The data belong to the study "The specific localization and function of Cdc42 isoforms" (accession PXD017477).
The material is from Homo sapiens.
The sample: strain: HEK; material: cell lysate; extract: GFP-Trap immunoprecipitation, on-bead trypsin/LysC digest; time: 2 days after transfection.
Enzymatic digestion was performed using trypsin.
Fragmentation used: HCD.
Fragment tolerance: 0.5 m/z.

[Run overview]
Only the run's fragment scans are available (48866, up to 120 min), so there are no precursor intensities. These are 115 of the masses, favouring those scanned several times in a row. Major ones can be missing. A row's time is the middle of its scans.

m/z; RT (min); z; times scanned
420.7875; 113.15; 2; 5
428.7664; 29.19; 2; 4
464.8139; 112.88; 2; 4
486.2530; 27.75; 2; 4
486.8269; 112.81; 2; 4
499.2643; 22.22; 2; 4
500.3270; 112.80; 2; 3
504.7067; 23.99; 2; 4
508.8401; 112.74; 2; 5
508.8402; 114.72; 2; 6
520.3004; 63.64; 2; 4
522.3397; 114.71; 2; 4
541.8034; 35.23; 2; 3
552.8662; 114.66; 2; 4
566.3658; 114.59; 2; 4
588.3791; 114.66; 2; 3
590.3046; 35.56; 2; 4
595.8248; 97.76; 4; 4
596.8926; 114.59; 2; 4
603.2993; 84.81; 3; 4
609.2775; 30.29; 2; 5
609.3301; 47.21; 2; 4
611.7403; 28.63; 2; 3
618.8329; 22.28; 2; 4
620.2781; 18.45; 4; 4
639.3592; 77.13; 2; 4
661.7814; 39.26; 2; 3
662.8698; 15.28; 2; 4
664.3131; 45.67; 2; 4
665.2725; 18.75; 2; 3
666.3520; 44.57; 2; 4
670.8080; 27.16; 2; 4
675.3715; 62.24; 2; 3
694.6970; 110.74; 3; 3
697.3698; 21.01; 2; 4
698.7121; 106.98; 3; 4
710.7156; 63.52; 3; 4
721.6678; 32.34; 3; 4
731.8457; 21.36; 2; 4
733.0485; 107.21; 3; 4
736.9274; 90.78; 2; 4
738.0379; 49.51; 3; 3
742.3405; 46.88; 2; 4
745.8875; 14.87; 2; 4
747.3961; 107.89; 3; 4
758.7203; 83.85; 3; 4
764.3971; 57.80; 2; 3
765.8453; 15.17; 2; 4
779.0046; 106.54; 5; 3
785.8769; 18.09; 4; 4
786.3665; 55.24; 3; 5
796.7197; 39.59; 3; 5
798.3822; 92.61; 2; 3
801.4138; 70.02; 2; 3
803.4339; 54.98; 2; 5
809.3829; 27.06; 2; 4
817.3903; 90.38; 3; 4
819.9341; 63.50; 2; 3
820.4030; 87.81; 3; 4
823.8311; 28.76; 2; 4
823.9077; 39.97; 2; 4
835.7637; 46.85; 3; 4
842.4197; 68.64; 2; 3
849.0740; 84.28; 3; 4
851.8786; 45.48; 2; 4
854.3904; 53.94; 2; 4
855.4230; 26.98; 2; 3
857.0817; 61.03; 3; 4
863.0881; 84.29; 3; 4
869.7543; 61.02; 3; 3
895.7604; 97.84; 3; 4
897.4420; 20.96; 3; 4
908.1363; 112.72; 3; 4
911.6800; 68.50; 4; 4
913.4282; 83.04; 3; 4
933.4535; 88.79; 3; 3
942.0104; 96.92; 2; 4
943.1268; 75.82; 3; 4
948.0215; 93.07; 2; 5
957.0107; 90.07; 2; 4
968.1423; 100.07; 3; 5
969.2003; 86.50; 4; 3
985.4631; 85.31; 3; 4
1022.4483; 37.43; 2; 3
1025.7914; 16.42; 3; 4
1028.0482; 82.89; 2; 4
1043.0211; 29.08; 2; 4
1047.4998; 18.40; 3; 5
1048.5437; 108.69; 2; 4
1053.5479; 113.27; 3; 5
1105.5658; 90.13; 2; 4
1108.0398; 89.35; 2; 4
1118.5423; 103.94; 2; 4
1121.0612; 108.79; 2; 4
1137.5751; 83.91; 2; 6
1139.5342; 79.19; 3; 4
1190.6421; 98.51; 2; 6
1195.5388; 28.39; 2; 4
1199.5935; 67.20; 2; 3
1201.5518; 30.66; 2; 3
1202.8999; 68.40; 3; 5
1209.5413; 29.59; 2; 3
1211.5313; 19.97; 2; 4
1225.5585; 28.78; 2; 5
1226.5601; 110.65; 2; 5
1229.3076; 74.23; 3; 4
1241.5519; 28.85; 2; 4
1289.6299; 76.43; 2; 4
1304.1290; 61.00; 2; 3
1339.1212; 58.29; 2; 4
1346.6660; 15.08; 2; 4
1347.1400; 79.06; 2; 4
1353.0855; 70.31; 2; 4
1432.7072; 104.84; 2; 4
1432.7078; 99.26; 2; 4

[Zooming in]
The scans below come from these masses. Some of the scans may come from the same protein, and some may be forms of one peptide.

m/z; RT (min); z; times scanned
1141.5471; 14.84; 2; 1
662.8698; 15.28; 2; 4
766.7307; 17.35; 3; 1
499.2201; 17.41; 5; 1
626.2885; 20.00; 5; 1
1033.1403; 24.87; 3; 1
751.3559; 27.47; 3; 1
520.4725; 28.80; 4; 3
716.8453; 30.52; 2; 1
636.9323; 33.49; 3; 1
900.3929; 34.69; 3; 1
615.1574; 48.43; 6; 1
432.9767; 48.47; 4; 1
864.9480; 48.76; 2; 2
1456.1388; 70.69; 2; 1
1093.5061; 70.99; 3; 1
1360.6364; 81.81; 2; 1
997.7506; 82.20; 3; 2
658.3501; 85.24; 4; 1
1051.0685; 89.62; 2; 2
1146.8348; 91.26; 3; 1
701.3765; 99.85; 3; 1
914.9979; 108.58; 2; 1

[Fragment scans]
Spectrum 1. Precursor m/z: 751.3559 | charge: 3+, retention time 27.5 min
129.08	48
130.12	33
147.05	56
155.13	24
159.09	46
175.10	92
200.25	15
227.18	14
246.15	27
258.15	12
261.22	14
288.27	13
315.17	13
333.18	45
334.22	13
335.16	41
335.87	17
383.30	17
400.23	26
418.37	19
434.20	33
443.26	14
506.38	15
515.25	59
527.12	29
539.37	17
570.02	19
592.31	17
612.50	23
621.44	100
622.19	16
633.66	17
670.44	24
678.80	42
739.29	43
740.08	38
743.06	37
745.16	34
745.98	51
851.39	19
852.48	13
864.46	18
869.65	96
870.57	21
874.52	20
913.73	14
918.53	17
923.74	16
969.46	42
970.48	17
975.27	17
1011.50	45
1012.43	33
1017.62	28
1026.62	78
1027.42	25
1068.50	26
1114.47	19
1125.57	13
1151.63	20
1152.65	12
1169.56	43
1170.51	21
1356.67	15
Best hit: AGDRDPLGNDCPEQDRLPQR 0.90
From: UbiA prenyltransferase domain-containing protein 1 (UBIAD1, Q9Y5Z9)
Fragment matches: 129.08 [b2]; 175.10 [y1]; 258.15 [b5(2+)]; 335.16 [y5(2+)]; 400.23 [y3 or b4]; 506.38 [b10(2+)]; 515.25 [b5]; 570.02 [y9(2+)]; 621.44 [y10(2+)]; 678.80 [y11(2+)]; 869.65 [y15(2+)]; 975.27 [b18(2+)]; 1011.50 [b10]; 1012.43 [b10 M+1]; 1114.47 [b11]; 1356.67 [y11]

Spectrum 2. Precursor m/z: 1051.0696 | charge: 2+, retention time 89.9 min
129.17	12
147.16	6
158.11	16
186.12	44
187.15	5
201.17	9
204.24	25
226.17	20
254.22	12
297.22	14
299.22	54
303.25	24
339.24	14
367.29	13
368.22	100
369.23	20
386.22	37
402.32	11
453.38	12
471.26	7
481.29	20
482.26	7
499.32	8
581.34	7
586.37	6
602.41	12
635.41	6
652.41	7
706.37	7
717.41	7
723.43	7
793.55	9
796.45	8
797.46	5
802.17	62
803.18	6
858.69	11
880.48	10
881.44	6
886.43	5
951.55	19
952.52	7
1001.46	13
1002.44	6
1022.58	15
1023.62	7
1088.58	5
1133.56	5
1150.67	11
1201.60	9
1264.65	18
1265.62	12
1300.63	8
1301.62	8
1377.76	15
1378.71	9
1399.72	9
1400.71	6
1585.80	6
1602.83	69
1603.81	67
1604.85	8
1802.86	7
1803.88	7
Best hit: NAISLPQLNQAAYDSLVVGK 0.99
From: Cdc42 effector protein 1 (CDC42EP1, Q00587)
Fragment matches: 129.17 [y1-H2O]; 147.16 [y1]; 158.11 [a2]; 186.12 [b2]; 204.24 [y2]; 299.22 [b3]; 303.25 [y3]; 368.22 [b4-H2O]; 386.22 [b4]; 402.32 [y4]; 471.26 [a5]; 481.29 [b5-H2O]; 499.32 [b5]; 602.41 [y6]; 706.37 [b7-H2O]; 717.41 [y7]; 802.17 [y15(2+)]; 858.69 [y16(2+)]; 880.48 [y8]; 881.44 [y8 M+1]; 951.55 [y9 or b9]; 1022.58 [y10]; 1023.62 [y10 M+1]; 1150.67 [y11 or b11]; 1264.65 [y12]; 1265.62 [y12 M+1]; 1377.76 [y13]; 1378.71 [y13 M+1]; 1585.80 [y15-NH3]; 1602.83 [y15]; 1603.81 [y15 M+1]; 1802.86 [y17]; 1803.88 [y17 M+1]

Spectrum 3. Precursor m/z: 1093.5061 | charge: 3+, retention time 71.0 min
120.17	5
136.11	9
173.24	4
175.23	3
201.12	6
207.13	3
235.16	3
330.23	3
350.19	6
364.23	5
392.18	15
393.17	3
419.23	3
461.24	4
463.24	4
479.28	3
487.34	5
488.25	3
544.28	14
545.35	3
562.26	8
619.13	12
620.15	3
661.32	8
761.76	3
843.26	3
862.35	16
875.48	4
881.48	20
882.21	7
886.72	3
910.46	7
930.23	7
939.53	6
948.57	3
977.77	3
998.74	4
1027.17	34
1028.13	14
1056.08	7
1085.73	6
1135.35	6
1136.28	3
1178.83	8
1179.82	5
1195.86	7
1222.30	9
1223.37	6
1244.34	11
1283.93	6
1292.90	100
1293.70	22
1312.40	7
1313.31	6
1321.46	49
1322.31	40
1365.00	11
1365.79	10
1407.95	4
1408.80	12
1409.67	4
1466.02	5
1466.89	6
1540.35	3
Best hit: unassigned

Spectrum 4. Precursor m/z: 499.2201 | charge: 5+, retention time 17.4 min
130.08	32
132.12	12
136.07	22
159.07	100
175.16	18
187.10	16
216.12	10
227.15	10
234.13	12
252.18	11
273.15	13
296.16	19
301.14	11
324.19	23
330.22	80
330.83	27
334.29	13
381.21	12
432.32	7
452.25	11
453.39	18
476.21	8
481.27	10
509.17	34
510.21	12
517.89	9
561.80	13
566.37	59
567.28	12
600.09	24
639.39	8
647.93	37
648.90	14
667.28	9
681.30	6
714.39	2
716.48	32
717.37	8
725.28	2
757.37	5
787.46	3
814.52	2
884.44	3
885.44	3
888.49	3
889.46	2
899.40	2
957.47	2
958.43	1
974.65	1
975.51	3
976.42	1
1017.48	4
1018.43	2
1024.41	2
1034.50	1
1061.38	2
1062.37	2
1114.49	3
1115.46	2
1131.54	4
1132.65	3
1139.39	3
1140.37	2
Best hit: HWGAGWDGGHHYPEMDARQER 0.99
From: Cdc42 effector protein 1 (CDC42EP1, Q00587)
Fragment matches: 136.07 [immonium Y]; 159.07 [immonium W]; 175.16 [y1]; 296.16 [a2]; 324.19 [b2]; 330.22 [y5(2+)]; 381.21 [b3]; 432.32 [y3]; 452.25 [b4]; 453.39 [y7(2+)]; 481.27 [a5]; 509.17 [b5]; 510.21 [b5 M+1]; 517.89 [y8(2+) or y12-H2O(3+)]; 561.80 [y14(3+)]; 566.37 [y9(2+)]; 600.09 [b11(2+) or y15(3+)]; 647.93 [y10(2+)]; 716.48 [y11(2+)]; 757.37 [y6-NH3]; 888.49 [y7-NH3]; 889.46 [y7-NH3 M+1]; 1017.48 [y8-NH3]; 1018.43 [y8-NH3 M+1]; 1034.50 [y8]; 1061.38 [b10]; 1062.37 [b10 M+1]; 1114.49 [y9-NH3]; 1115.46 [y9-NH3 M+1]; 1131.54 [y9]; 1132.65 [y9 M+1]

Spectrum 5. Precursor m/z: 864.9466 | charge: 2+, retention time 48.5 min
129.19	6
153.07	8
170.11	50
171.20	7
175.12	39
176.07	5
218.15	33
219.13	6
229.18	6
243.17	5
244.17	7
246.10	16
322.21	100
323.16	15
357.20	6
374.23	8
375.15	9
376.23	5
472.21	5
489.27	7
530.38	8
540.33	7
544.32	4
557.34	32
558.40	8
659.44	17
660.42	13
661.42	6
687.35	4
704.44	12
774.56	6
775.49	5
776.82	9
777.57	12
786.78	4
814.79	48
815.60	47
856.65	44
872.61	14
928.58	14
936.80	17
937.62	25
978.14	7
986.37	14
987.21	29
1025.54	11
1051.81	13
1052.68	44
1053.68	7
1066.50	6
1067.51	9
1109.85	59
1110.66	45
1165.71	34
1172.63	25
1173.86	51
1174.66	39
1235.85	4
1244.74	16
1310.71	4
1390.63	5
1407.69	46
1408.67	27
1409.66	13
Best hit: RLTADMISHPLGDFR 0.99
From: Cdc42 effector protein 1 (CDC42EP1, Q00587)
Fragment matches: 129.19 [a1]; 175.12 [y1]; 322.21 [y2]; 540.33 [b5-NH3]; 557.34 [b5]; 558.40 [b5 M+1]; 687.35 [y6-NH3]; 704.44 [y6]; 928.58 [y8]; 1025.54 [b9]; 1172.63 [y10]; 1235.85 [b11]; 1390.63 [b13-NH3]; 1407.69 [b13]; 1408.67 [b13 M+1]

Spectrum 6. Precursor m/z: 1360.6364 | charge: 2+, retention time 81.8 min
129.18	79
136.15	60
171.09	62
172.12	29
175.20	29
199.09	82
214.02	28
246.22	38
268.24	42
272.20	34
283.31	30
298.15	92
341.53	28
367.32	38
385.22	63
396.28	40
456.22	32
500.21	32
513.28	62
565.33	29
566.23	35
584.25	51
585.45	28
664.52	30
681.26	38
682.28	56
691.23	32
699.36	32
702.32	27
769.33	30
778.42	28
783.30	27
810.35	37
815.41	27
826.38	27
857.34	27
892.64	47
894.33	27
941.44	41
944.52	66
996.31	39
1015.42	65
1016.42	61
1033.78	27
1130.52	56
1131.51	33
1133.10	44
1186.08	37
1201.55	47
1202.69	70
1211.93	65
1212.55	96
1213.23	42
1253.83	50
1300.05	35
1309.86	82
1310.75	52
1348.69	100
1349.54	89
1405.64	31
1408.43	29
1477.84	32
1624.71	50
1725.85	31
Best hit: TPVPSTVQANTFEFADAEEDDE[Dehydrated]VKV 0.40; or TPVPSTVQANTFEFADAEED[Dehydrated]DEVKV 0.15; or TPVPSTVQANTFEFADAEEDD[Dehydrated]EVKV 0.15; or TPVPSTVQANTFEFADAEE[Dehydrated]DDEVKV 0.15
The doubt is over which residue is modified.
From: Cdc42 effector protein 1 (CDC42EP1, Q00587)
Fragment matches (first sequence): 171.09 [a2]; 199.09 [b2]; 246.22 [y2]; 298.15 [b3]; 456.22 [y4]; 565.33 [b6-H2O]; 682.28 [b7]; 810.35 [b8]; 815.41 [y7]; 944.52 [y8]; 1015.42 [y9]; 1130.52 [y10]; 1131.51 [y10 M+1]; 1201.55 [y11]; 1348.69 [y12]; 1349.54 [y12 M+1]; 1477.84 [y13]; 1624.71 [y14]; 1725.85 [y15]

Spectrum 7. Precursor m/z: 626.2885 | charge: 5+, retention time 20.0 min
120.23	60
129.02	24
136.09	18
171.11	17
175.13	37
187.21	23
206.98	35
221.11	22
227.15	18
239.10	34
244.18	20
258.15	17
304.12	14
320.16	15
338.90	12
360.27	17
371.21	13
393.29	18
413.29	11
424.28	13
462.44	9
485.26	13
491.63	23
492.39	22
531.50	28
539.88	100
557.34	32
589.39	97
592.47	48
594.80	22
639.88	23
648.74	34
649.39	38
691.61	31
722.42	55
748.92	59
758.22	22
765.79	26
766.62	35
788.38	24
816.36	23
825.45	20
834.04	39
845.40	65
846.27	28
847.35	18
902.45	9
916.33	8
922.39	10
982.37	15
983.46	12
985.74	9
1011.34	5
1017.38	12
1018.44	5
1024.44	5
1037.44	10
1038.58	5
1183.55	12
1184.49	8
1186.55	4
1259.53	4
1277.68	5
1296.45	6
Best hit: HTM[Oxidation]HVGR[Methyl]GGDVFGDTSFLSNHGGSSGSTHR 0.80
From: Cdc42 effector protein 1 (CDC42EP1, Q00587), if the peptide is right
Fragment matches: 175.13 [y1]; 221.11 [b2-H2O]; 239.10 [b2]; 413.29 [y3]; 539.88 [b10(2+)]; 557.34 [y5]; 589.39 [b11(2+)]; 592.47 [y12(2+)]; 691.61 [b13(2+)]; 722.42 [y21(3+) or y14(2+)]; 748.92 [b14(2+)]; 765.79 [y15(2+)]; 788.38 [y8]; 816.36 [y16(2+)]; 834.04 [b16-H2O(2+)]; 845.40 [y9]; 846.27 [y9 M+1]; 902.45 [y18(2+)]; 916.33 [b17(2+)]; 982.37 [y10]; 983.46 [y10 M+1]; 1183.55 [y12]; 1184.49 [y12 M+1]

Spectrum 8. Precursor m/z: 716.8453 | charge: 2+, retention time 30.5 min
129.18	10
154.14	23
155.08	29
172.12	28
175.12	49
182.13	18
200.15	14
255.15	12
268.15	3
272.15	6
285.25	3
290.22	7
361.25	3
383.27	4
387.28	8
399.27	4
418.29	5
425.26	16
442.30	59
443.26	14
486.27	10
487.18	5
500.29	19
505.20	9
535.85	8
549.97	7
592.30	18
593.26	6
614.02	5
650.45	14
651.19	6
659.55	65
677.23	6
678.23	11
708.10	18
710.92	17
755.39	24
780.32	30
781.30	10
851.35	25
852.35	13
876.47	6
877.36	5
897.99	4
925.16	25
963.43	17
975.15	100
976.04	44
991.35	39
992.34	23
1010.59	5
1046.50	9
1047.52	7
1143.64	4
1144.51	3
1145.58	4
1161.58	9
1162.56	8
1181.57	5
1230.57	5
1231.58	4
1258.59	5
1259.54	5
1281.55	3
Best hit: DRDGSFPSEPGLR 0.99
From: Cdc42 effector protein 1 (CDC42EP1, Q00587)
Fragment matches: 175.12 [y1]; 255.15 [b2-NH3]; 272.15 [b2]; 387.28 [b3]; 425.26 [y4-NH3]; 442.30 [y4]; 443.26 [y4 M+1]; 486.27 [y9-H2O(2+)]; 659.55 [y12(2+)]; 678.23 [b6]; 708.10 [p-H2O(2+)]; 755.39 [y7]; 963.43 [a9]; 991.35 [b9]; 992.34 [b9 M+1]; 1046.50 [y10]; 1047.52 [y10 M+1]; 1143.64 [y11-H2O]; 1145.58 [b11]; 1161.58 [y11]; 1230.57 [a12]; 1258.59 [b12]

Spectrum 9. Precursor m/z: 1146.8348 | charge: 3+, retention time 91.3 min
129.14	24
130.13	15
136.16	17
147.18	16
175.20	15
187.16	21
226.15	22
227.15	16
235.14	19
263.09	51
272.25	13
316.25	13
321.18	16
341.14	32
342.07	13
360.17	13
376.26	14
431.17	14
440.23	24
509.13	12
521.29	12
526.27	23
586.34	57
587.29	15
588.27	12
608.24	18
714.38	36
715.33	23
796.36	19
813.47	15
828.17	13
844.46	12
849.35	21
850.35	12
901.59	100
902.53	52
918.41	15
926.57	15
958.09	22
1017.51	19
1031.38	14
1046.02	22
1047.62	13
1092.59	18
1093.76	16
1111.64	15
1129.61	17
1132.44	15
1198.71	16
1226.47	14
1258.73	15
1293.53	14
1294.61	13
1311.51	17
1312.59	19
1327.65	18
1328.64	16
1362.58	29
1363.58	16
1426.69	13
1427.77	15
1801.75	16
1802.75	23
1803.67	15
Best hit: MMITEEQMDSDIVIPQDVTEDCGMAEHLEK via the M+1 peak 0.85
From: Telomere-associated protein RIF1 (RIF1, Q5UIP0)
Fragment matches: 129.14 [y1-H2O]; 147.18 [y1]; 235.14 [a2]; 263.09 [b2]; 376.26 [b3]; 526.27 [y4]; 901.59 [y16(2+)]; 958.09 [y17(2+)]; 1017.51 [y9]; 1132.44 [y10]; 1293.53 [b11-H2O]; 1294.61 [b11-H2O M+1]; 1311.51 [b11]; 1362.58 [y12]; 1363.58 [y12 M+1]; 1801.75 [y16]

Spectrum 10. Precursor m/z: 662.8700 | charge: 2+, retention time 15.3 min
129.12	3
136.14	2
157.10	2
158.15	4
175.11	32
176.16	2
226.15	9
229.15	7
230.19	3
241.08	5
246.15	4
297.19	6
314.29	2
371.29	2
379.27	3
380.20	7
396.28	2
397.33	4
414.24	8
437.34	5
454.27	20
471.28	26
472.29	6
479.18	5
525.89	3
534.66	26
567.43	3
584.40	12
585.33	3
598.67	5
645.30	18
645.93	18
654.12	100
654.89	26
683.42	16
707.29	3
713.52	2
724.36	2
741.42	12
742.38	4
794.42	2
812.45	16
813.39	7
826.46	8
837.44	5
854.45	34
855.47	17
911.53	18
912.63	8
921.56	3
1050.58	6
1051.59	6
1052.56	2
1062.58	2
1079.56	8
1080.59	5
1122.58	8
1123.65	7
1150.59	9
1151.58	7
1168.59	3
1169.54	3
Best hit: QERVEVLPQAR 0.99
From: Cdc42 effector protein 1 (CDC42EP1, Q00587)
Fragment matches: 157.10 [y1-H2O]; 158.15 [y1-NH3]; 175.11 [y1]; 229.15 [y2-NH3]; 241.08 [b2-NH3]; 246.15 [y2]; 396.28 [b3-H2O]; 397.33 [b3-NH3]; 414.24 [b3]; 454.27 [y4-NH3]; 471.28 [y4]; 472.29 [y4 M+1]; 534.66 [y9(2+)]; 584.40 [y5]; 585.33 [y5 M+1]; 654.12 [p-H2O(2+)]; 683.42 [y6]; 724.36 [b6-NH3]; 741.42 [b6]; 742.38 [b6 M+1]; 794.42 [y7-H2O]; 812.45 [y7]; 813.39 [y7 M+1]; 826.46 [a7]; 837.44 [b7-NH3]; 854.45 [b7]; 855.47 [b7 M+1]; 911.53 [y8]; 912.63 [y8 M+1]; 1050.58 [y9-NH3]; 1051.59 [a9]; 1062.58 [b9-NH3]; 1079.56 [b9]; 1080.59 [b9 M+1]; 1122.58 [a10]; 1150.59 [b10]; 1151.58 [b10 M+1]

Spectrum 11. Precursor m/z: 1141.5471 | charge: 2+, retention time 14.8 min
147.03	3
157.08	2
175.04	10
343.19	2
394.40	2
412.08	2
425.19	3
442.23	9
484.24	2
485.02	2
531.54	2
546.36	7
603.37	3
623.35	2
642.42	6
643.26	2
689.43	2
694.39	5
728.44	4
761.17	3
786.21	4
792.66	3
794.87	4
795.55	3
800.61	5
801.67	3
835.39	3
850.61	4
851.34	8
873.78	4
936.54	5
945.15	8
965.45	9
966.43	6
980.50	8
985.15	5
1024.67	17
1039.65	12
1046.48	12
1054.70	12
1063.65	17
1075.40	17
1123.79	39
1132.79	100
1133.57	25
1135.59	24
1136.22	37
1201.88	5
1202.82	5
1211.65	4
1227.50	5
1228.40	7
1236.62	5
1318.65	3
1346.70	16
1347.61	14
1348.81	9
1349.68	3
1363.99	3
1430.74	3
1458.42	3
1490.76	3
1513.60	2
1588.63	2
Against scan 8, this peptide measures about 849.40 Da heavier. The peaks in common include that scan's y1 and y10. Moved by the same mass: scan 8's b3 to 1236.62 (b10 here).
Best hit: SEKPHDRDRDGSFPSEPGLR 0.90
From: Cdc42 effector protein 1 (CDC42EP1, Q00587)
Fragment matches: 157.08 [y1-H2O]; 175.04 [y1]; 442.23 [b4 or y4]; 694.39 [b6]; 794.87 [y14(2+)]; 965.45 [b8]; 966.43 [b8 M+1]; 1024.67 [y18-H2O(2+)]; 1046.48 [y10]; 1054.70 [b19(2+)]; 1132.79 [p-H2O(2+)]; 1236.62 [b10]; 1588.63 [y14]

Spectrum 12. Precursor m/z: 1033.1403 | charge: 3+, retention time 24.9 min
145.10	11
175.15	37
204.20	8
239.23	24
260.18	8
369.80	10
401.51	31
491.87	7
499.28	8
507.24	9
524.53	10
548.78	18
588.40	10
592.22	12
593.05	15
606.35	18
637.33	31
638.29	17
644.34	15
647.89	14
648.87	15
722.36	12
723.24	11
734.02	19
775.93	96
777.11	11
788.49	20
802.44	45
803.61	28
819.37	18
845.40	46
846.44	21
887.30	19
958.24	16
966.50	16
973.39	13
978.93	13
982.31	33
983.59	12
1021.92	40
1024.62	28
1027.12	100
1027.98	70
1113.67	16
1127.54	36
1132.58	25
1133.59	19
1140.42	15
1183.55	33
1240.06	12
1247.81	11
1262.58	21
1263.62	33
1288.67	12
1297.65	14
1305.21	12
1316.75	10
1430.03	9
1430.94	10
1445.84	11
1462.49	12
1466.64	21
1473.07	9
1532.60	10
Best hit: HTMHVGRGGDVFGDTSFLSNHGGSSGSTHR 0.99
From: Cdc42 effector protein 1 (CDC42EP1, Q00587)
Fragment matches: 175.15 [y1]; 239.23 [b2]; 491.87 [y10(2+)]; 507.24 [b4]; 548.78 [y11(2+)]; 592.22 [y12(2+)]; 606.35 [b5]; 644.34 [y6]; 647.89 [b12(2+)]; 648.87 [y13(2+)]; 722.36 [y14(2+) or y21(3+)]; 734.02 [b14(2+)]; 788.49 [y8]; 802.44 [b7-NH3]; 803.61 [b7-NH3 M+1]; 845.40 [y9]; 846.44 [y9 M+1]; 958.24 [b18(2+)]; 982.31 [y10]; 1027.12 [p-H2O(3+)]; 1140.42 [y23(2+)]; 1183.55 [y12]; 1430.03 [y28(2+)]; 1462.49 [b29(2+)]; 1466.64 [b14]

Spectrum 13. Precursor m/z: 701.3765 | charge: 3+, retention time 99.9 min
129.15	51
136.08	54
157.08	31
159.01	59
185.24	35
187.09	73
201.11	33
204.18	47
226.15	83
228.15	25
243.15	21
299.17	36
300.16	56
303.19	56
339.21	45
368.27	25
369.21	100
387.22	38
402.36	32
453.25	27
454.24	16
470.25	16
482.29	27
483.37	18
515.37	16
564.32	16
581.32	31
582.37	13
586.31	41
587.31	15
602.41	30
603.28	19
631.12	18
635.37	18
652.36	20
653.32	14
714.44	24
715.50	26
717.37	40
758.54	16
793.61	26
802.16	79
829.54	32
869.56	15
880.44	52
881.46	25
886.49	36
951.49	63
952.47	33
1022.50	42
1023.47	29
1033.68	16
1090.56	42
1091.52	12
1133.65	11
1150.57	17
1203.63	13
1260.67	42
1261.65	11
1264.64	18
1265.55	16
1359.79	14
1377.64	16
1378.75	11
Relative to scan 2, this peptide measures about 0.98 Da heavier. The peaks in common include that scan's y4, y6, y7, y8, y10, y12, y13 and y15(2+).
Best hit: N[Deamidated]AISLPQLNQAAYDSLVVGK 0.95
From: Cdc42 effector protein 1 (CDC42EP1, Q00587)
Fragment matches: 129.15 [y1-H2O]; 136.08 [immonium Y]; 159.01 [a2]; 187.09 [b2]; 204.18 [y2]; 300.16 [b3]; 303.19 [y3]; 369.21 [b4-H2O]; 387.22 [b4]; 402.36 [y4]; 482.29 [b5-H2O]; 515.37 [y5]; 602.41 [y6]; 717.37 [y7]; 802.16 [y15(2+)]; 880.44 [y8]; 881.46 [y8 M+1]; 951.49 [y9]; 1022.50 [y10]; 1023.47 [y10 M+1]; 1133.65 [b11-H2O or y11-NH3]; 1150.57 [y11]; 1264.64 [y12]; 1265.55 [y12 M+1]; 1377.64 [y13]; 1378.75 [y13 M+1]

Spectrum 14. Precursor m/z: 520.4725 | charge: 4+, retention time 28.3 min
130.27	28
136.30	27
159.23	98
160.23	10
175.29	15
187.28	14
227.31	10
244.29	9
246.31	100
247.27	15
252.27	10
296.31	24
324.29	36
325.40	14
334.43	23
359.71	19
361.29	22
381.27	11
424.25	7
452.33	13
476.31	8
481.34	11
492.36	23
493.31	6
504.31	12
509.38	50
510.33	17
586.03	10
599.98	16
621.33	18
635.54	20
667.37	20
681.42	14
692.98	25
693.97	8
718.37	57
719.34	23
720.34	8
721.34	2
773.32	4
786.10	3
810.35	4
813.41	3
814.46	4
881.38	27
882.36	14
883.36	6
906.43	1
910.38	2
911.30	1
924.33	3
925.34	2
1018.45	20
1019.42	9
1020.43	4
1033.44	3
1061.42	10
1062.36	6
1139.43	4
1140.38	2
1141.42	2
Against scan 4, this peptide measures about 413.20 Da lighter. The peaks in common include scan 4's b2, b3, b4, b5, b10 and y1. Shifted by that mass, divided by the ion's charge: scan 4's y8 to 621.33 (y5 here), y9 to 718.37 (y6 here), y9(2+) to 359.71 (y6(2+) here).
Best hit: HWGAGWDGGHHYPEMDAR 0.99
From: Cdc42 effector protein 1 (CDC42EP1, Q00587)
Fragment matches: 136.30 [immonium Y]; 159.23 [immonium W]; 175.29 [y1]; 246.31 [y2]; 296.31 [a2]; 324.29 [b2]; 359.71 [y6(2+)]; 361.29 [y3]; 381.27 [b3]; 452.33 [b4]; 481.34 [a5]; 492.36 [y4]; 493.31 [y4 M+1]; 509.38 [b5]; 510.33 [b5 M+1]; 586.03 [y16(3+)]; 599.98 [b11(2+)]; 621.33 [y5]; 635.54 [y11(2+)]; 667.37 [a6]; 681.42 [b12(2+)]; 692.98 [y12(2+)]; 718.37 [y6]; 719.34 [y6 M+1]; 810.35 [b7]; 814.46 [y14(2+)]; 881.38 [y7]; 882.36 [y7 M+1]; 906.43 [b9-H2O]; 1018.45 [y8]; 1019.42 [y8 M+1]; 1061.42 [b10]; 1062.36 [b10 M+1]

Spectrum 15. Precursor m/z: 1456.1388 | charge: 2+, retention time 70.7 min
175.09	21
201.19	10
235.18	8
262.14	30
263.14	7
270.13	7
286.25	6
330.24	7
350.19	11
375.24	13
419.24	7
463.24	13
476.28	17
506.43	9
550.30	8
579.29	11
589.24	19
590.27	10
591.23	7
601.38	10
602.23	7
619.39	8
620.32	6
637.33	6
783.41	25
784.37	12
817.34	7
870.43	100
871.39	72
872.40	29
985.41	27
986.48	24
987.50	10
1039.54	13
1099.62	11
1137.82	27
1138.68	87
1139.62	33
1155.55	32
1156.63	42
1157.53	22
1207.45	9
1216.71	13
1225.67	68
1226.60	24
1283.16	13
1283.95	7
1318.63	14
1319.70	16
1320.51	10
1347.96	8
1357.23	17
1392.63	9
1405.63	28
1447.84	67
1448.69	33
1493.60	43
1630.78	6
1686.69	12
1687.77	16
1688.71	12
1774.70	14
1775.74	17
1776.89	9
Best hit: LSFDSSPTSSTDGHSSYGLDSGFCTISR 0.90
From: Cdc42 effector protein 1 (CDC42EP1, Q00587)
Fragment matches: 175.09 [y1]; 201.19 [b2]; 262.14 [y2]; 330.24 [b3-H2O]; 375.24 [y3]; 463.24 [b4]; 476.28 [y4]; 550.30 [b5]; 579.29 [y5]; 619.39 [b6-H2O]; 637.33 [b6]; 783.41 [y7]; 784.37 [y7 M+1]; 817.34 [b8-H2O]; 870.43 [y8]; 871.39 [y8 M+1]; 985.41 [y9]; 1155.55 [y11]; 1207.45 [b12-H2O]; 1318.63 [y12]; 1405.63 [y13]; 1686.69 [y16]

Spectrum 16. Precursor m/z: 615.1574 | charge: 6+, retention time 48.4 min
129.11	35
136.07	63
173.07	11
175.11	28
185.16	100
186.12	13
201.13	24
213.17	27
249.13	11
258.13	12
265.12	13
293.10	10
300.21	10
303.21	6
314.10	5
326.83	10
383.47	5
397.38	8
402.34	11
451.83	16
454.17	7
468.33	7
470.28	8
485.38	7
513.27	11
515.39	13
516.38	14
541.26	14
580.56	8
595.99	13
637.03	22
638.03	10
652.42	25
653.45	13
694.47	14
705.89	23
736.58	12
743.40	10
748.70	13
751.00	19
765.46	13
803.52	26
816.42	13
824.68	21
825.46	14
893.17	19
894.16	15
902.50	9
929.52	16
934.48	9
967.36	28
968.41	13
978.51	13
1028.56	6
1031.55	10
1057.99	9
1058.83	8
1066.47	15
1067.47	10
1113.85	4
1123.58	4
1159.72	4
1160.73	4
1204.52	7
Best hit: LVSGMQHPGSAGGVYETTQHFIDIKEHLHIVKR via the M+1 peak 0.85
From: Protein ERGIC-53 (LMAN1, P49257)
Fragment matches: 136.07 [immonium Y]; 175.11 [y1]; 185.16 [a2]; 213.17 [b2]; 300.21 [b3]; 303.21 [y2]; 326.83 [y5(2+)]; 383.47 [y6(2+)]; 402.34 [y3]; 451.83 [y7(2+)]; 454.17 [b9(2+)]; 470.28 [b5-H2O]; 515.39 [y4]; 516.38 [y8(2+)]; 580.56 [y9(2+)]; 637.03 [y10(2+)]; 652.42 [y5]; 653.45 [y5 M+1]; 694.47 [y11(2+)]; 705.89 [y17(3+)]; 751.00 [y12(2+)]; 765.46 [y6]; 824.68 [y13(2+)]; 893.17 [y14(2+)]; 902.50 [y7]; 978.51 [y26(3+)]; 1031.55 [y8]; 1113.85 [y18-H2O(2+)]; 1159.72 [y9]; 1204.52 [y19(2+)]

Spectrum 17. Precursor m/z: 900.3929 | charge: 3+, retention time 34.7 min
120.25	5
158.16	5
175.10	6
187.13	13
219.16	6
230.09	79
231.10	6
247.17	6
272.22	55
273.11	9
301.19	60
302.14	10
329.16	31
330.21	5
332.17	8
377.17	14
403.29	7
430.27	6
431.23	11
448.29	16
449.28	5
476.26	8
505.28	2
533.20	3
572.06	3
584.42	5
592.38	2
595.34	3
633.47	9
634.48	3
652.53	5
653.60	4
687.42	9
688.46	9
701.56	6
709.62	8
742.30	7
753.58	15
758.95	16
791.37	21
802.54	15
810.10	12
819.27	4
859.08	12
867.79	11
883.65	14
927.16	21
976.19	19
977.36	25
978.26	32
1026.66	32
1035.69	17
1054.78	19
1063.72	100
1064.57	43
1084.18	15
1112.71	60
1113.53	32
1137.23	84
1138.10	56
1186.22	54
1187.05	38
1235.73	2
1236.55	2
Best hit: GGDVFGDTSFLSNHGGSSGSTHRS[Phospho]PR 0.50; or GGDVFGDTSFLSNHGGSS[Phospho]GSTHRSPR 0.25; or GGDVFGDTSFLSNHGGS[Phospho]SGSTHRSPR 0.20
The doubt is over which residue is modified.
From: Cdc42 effector protein 1 (CDC42EP1, Q00587)
Fragment matches (first sequence): 158.16 [y1-NH3]; 175.10 [y1]; 230.09 [b3]; 272.22 [y2]; 301.19 [a4]; 329.16 [b4]; 448.29 [a5]; 476.26 [b5]; 505.28 [a6]; 533.20 [b6]; 584.42 [y12-H3PO4(2+)]; 595.34 [y4]; 633.47 [y12(2+)]; 753.58 [y15-H3PO4(2+)]; 758.95 [y14(2+)]; 791.37 [y22(3+) or y23-H3PO4(3+)]; 802.54 [y15(2+)]; 859.08 [y16(2+)]; 867.79 [p-H3PO4(3+)]; 883.65 [y17-H3PO4(2+)]; 927.16 [y18-H3PO4(2+)]; 976.19 [y18(2+)]; 977.36 [y8]; 1026.66 [y19(2+)]; 1063.72 [y21-H3PO4(2+)]; 1084.18 [y20(2+)]; 1112.71 [y21(2+)]; 1137.23 [y22-H3PO4(2+)]; 1186.22 [y22(2+)]; 1235.73 [y23(2+)]

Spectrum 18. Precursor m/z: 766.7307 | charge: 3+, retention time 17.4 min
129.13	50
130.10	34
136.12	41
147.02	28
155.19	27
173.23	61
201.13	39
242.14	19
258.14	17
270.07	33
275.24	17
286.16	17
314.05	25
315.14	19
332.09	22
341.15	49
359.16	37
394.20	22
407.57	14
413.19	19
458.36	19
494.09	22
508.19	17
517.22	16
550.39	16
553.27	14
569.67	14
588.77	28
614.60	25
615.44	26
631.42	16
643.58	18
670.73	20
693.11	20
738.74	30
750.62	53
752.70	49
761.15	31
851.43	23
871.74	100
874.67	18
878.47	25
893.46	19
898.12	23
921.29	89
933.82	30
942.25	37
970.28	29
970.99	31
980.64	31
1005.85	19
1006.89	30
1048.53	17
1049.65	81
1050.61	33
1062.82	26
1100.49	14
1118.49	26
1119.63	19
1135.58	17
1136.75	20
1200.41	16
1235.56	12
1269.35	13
Best hit: VTSAVVGPSHEVQEQSSGPFKK 0.99
From: Glutamine and serine-rich protein 1 (QSER1, Q2KHR3)
Fragment matches: 129.13 [y1-H2O]; 147.02 [y1]; 173.23 [a2]; 201.13 [b2]; 258.14 [y2-NH3]; 275.24 [y2]; 341.15 [b4-H2O]; 359.16 [b4]; 458.36 [b5]; 614.60 [y17(3+) or b7]; 750.62 [y7 or y13(2+)]; 871.74 [y16(2+)]; 878.47 [y8]; 921.29 [y17(2+)]; 970.99 [y18(2+)]; 1005.85 [y19(2+)]; 1049.65 [y20(2+)]; 1100.49 [y21(2+)]; 1118.49 [y10-NH3]; 1119.63 [y10-NH3 M+1]; 1135.58 [y10]

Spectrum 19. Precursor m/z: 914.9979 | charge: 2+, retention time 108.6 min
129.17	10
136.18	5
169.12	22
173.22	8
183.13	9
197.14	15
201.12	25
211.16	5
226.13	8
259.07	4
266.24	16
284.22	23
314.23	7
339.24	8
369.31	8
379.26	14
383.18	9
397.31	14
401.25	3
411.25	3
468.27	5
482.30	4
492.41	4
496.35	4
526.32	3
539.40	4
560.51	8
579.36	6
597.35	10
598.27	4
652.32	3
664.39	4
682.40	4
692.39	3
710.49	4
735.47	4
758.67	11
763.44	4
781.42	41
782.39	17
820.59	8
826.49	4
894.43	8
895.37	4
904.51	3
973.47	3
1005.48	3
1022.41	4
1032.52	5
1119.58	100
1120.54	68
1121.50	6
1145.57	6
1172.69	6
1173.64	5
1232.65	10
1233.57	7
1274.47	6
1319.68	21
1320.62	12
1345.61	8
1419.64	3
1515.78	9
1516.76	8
Best hit: EALPVSLPQIPCLSSFK 0.90
From: Probable ATP-dependent RNA helicase DDX20 (DDX20, Q9UHI6)
Fragment matches: 129.17 [y1-H2O]; 173.22 [a2]; 183.13 [b2-H2O]; 201.12 [b2]; 314.23 [b3]; 383.18 [a4]; 411.25 [b4]; 468.27 [y4]; 482.30 [a5]; 492.41 [b5-H2O]; 560.51 [y10(2+)]; 579.36 [b6-H2O]; 597.35 [b6]; 598.27 [b6 M+1]; 682.40 [a7]; 692.39 [b7-H2O]; 710.49 [b7]; 758.67 [y14(2+)]; 763.44 [y7-H2O]; 781.42 [y7]; 782.39 [y7 M+1]; 894.43 [y8]; 895.37 [y8 M+1]; 1005.48 [y9-NH3]; 1022.41 [y9]; 1119.58 [y10]; 1120.54 [y10 M+1]; 1145.57 [b11]; 1232.65 [y11]; 1233.57 [y11 M+1]; 1319.68 [y12]; 1320.62 [y12 M+1]; 1515.78 [y14]; 1516.76 [y14 M+1]

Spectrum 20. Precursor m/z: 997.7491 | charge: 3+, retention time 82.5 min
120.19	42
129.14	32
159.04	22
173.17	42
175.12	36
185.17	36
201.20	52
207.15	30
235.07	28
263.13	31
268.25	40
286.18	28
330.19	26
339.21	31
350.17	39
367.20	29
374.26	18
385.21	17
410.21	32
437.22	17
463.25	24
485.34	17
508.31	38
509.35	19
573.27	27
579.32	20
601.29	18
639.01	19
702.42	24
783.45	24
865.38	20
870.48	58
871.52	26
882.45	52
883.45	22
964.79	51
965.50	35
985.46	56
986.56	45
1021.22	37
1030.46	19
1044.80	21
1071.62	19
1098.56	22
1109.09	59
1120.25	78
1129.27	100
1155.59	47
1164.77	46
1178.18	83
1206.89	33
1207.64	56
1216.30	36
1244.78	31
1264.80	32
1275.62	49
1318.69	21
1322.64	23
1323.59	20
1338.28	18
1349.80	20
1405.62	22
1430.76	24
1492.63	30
Best hit: LSFDSSPTSS[+79.9663]TDGHSSYGLDSGFCTISR 0.35; or LSFDSSPTSST[+79.9663]DGHSSYGLDSGFCTISR 0.25; or LSFDSSPTSSTDGHS[+79.9663]SYGLDSGFCTISR 0.15; or LSFDSSPTS[+79.9663]STDGHSSYGLDSGFCTISR 0.05
The doubt is over which residue is modified.
From: Cdc42 effector protein 1 (CDC42EP1, Q00587), if the peptide is right
Fragment matches (first sequence): 120.19 [immonium F]; 173.17 [a2]; 175.12 [y1]; 201.20 [b2]; 330.19 [b3-H2O]; 463.25 [b4]; 579.32 [y5]; 601.29 [y17(3+)]; 783.45 [y7]; 870.48 [y8]; 871.52 [y8 M+1]; 882.45 [y25(3+)]; 964.79 [p-H3PO4(3+)]; 985.46 [y9]; 986.56 [y9 M+1]; 1098.56 [y10]; 1129.27 [y22-H3PO4(2+) or y21(2+)]; 1155.59 [y11]; 1178.18 [y22(2+)]; 1206.89 [b23(2+)]; 1216.30 [y24-H3PO4(2+)]; 1318.69 [y12]; 1322.64 [y25(2+)]; 1405.62 [y13]; 1430.76 [y27-H2O(2+)]; 1492.63 [y14]

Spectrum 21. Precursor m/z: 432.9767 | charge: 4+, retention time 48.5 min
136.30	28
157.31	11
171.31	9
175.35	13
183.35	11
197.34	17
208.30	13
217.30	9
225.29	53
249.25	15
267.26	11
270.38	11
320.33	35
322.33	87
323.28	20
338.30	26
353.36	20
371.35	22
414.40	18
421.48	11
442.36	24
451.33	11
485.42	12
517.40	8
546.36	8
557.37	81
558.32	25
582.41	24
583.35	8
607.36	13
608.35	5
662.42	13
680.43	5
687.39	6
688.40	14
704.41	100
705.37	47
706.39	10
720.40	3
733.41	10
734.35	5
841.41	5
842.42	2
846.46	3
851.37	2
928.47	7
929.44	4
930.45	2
The same neutral mass as scan 5, in a different charge state and at about the same time. Shared peaks include scan 5's b5, y2, y6 and y8.
Best hit: RLTADMISHPLGDFR 0.99
From: Cdc42 effector protein 1 (CDC42EP1, Q00587)
Fragment matches: 270.38 [b2 or b5-H2O(2+)]; 322.33 [y2]; 371.35 [b3]; 414.40 [a4]; 421.48 [y7(2+)]; 442.36 [b4]; 557.37 [b5]; 558.32 [b5 M+1]; 607.36 [y5]; 608.35 [y5 M+1]; 687.39 [y6-NH3]; 688.40 [b6]; 704.41 [y6]; 705.37 [y6 M+1]; 841.41 [y7]; 842.42 [y7 M+1]; 928.47 [y8]; 929.44 [y8 M+1]

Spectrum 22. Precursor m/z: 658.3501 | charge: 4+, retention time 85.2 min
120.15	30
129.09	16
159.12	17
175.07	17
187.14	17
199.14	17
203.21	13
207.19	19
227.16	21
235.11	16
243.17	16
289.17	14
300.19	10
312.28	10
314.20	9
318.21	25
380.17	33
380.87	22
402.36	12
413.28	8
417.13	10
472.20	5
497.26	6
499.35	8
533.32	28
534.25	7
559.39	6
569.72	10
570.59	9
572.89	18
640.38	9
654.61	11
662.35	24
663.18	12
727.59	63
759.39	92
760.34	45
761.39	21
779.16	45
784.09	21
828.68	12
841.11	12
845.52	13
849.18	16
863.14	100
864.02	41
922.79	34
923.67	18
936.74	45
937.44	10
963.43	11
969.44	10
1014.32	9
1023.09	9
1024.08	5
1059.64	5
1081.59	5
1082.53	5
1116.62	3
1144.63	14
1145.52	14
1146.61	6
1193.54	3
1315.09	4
Best hit: ALRDAGLAVRDVSELTGFPEMLGGR 0.99
From: Bifunctional purine biosynthesis protein ATIC (ATIC, P31939)
Fragment matches: 120.15 [immonium F]; 175.07 [y1]; 289.17 [y3]; 380.17 [y7(2+)]; 402.36 [y4]; 413.28 [b12(3+)]; 499.35 [a5]; 533.32 [y5]; 534.25 [y5 M+1]; 662.35 [y6]; 727.59 [b14(2+)]; 759.39 [y7]; 760.34 [y7 M+1]; 784.09 [b15(2+)]; 863.14 [b17(2+)]; 936.74 [b18(2+)]; 963.43 [y9]; 1145.52 [y22(2+)]

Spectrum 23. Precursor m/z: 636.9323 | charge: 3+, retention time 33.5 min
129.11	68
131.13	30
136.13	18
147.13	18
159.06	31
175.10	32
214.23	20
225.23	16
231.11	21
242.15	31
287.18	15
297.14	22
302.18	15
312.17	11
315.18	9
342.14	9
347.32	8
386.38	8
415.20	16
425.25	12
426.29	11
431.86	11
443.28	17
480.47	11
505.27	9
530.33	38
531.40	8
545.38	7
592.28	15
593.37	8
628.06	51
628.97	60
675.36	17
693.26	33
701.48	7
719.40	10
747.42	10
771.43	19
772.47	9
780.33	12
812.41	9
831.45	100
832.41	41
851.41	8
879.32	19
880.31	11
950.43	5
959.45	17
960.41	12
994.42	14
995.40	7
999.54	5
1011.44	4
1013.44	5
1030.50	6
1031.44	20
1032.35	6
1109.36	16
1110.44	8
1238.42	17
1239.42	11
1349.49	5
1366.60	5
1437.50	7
Best hit: LQTEAQEDDWYDCHR 0.90
From: Probable ATP-dependent RNA helicase DDX20 (DDX20, Q9UHI6)
Fragment matches: 136.13 [immonium Y]; 159.06 [immonium W]; 175.10 [y1]; 214.23 [a2]; 242.15 [b2]; 312.17 [y2]; 315.18 [a3]; 347.32 [y5(2+)]; 415.20 [y3]; 530.33 [y4]; 531.40 [y4 M+1]; 693.26 [y5]; 719.40 [y11(2+)]; 879.32 [y6]; 880.31 [y6 M+1]; 994.42 [y7]; 995.40 [y7 M+1]; 1013.44 [b9-NH3]; 1030.50 [b9]; 1109.36 [y8]; 1110.44 [y8 M+1]; 1238.42 [y9]; 1239.42 [y9 M+1]; 1349.49 [y10-NH3]; 1366.60 [y10]; 1437.50 [y11]

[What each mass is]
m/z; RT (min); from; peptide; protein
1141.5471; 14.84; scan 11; SEKPHDRDRDGSFPSEPGLR; CDC42EP1
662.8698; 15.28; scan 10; QERVEVLPQAR; CDC42EP1
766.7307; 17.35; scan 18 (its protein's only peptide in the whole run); VTSAVVGPSHEVQEQSSGPFKK; QSER1 (rests on one peptide)
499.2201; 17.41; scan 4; HWGAGWDGGHHYPEMDARQER; CDC42EP1
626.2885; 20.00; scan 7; HTM[Oxidation]HVGR[Methyl]GGDVFGDTSFLSNHGGSSGSTHR (uncertain); CDC42EP1, if the peptide is right
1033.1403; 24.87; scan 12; HTMHVGRGGDVFGDTSFLSNHGGSSGSTHR; CDC42EP1
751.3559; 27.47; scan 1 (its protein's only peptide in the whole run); AGDRDPLGNDCPEQDRLPQR; UBIAD1 (rests on one peptide)
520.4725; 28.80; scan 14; HWGAGWDGGHHYPEMDAR; CDC42EP1
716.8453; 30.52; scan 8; DRDGSFPSEPGLR; CDC42EP1
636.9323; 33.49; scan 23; LQTEAQEDDWYDCHR; DDX20
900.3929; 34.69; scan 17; GGDVFGDTSFLSNHGGSSGSTHRS[Phospho]PR (site uncertain); CDC42EP1
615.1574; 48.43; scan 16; LVSGMQHPGSAGGVYETTQHFIDIKEHLHIVKR via the M+1 peak; LMAN1
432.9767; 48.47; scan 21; RLTADMISHPLGDFR; CDC42EP1
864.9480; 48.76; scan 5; RLTADMISHPLGDFR; CDC42EP1
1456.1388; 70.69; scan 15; LSFDSSPTSSTDGHSSYGLDSGFCTISR; CDC42EP1
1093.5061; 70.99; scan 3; no label; -
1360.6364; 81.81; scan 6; TPVPSTVQANTFEFADAEEDDE[Dehydrated]VKV (site uncertain); CDC42EP1
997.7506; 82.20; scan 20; LSFDSSPTSS[+79.9663]TDGHSSYGLDSGFCTISR (only a guess); CDC42EP1, if the peptide is right
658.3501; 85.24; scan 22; ALRDAGLAVRDVSELTGFPEMLGGR; ATIC
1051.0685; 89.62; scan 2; NAISLPQLNQAAYDSLVVGK; CDC42EP1
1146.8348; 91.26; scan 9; MMITEEQMDSDIVIPQDVTEDCGMAEHLEK via the M+1 peak; RIF1
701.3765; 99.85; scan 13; N[Deamidated]AISLPQLNQAAYDSLVVGK; CDC42EP1
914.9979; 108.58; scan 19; EALPVSLPQIPCLSSFK; DDX20

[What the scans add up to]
- Scans 2, 4, 5, 6, 8, 10, 11, 12, 13, 14, 15, 17 and 21: 11 peptides of Cdc42 effector protein 1 (CDC42EP1, Q00587). These scans cover residues 32-79, 118-165, 169-188, 320-348 and 367-391 of its 391 residues. Scans 7 and 20 may belong here too.
- Scans 19 and 23: 2 peptides of Probable ATP-dependent RNA helicase DDX20 (DDX20, Q9UHI6). These scans cover residues 566-582 and 746-760 of its 824 residues.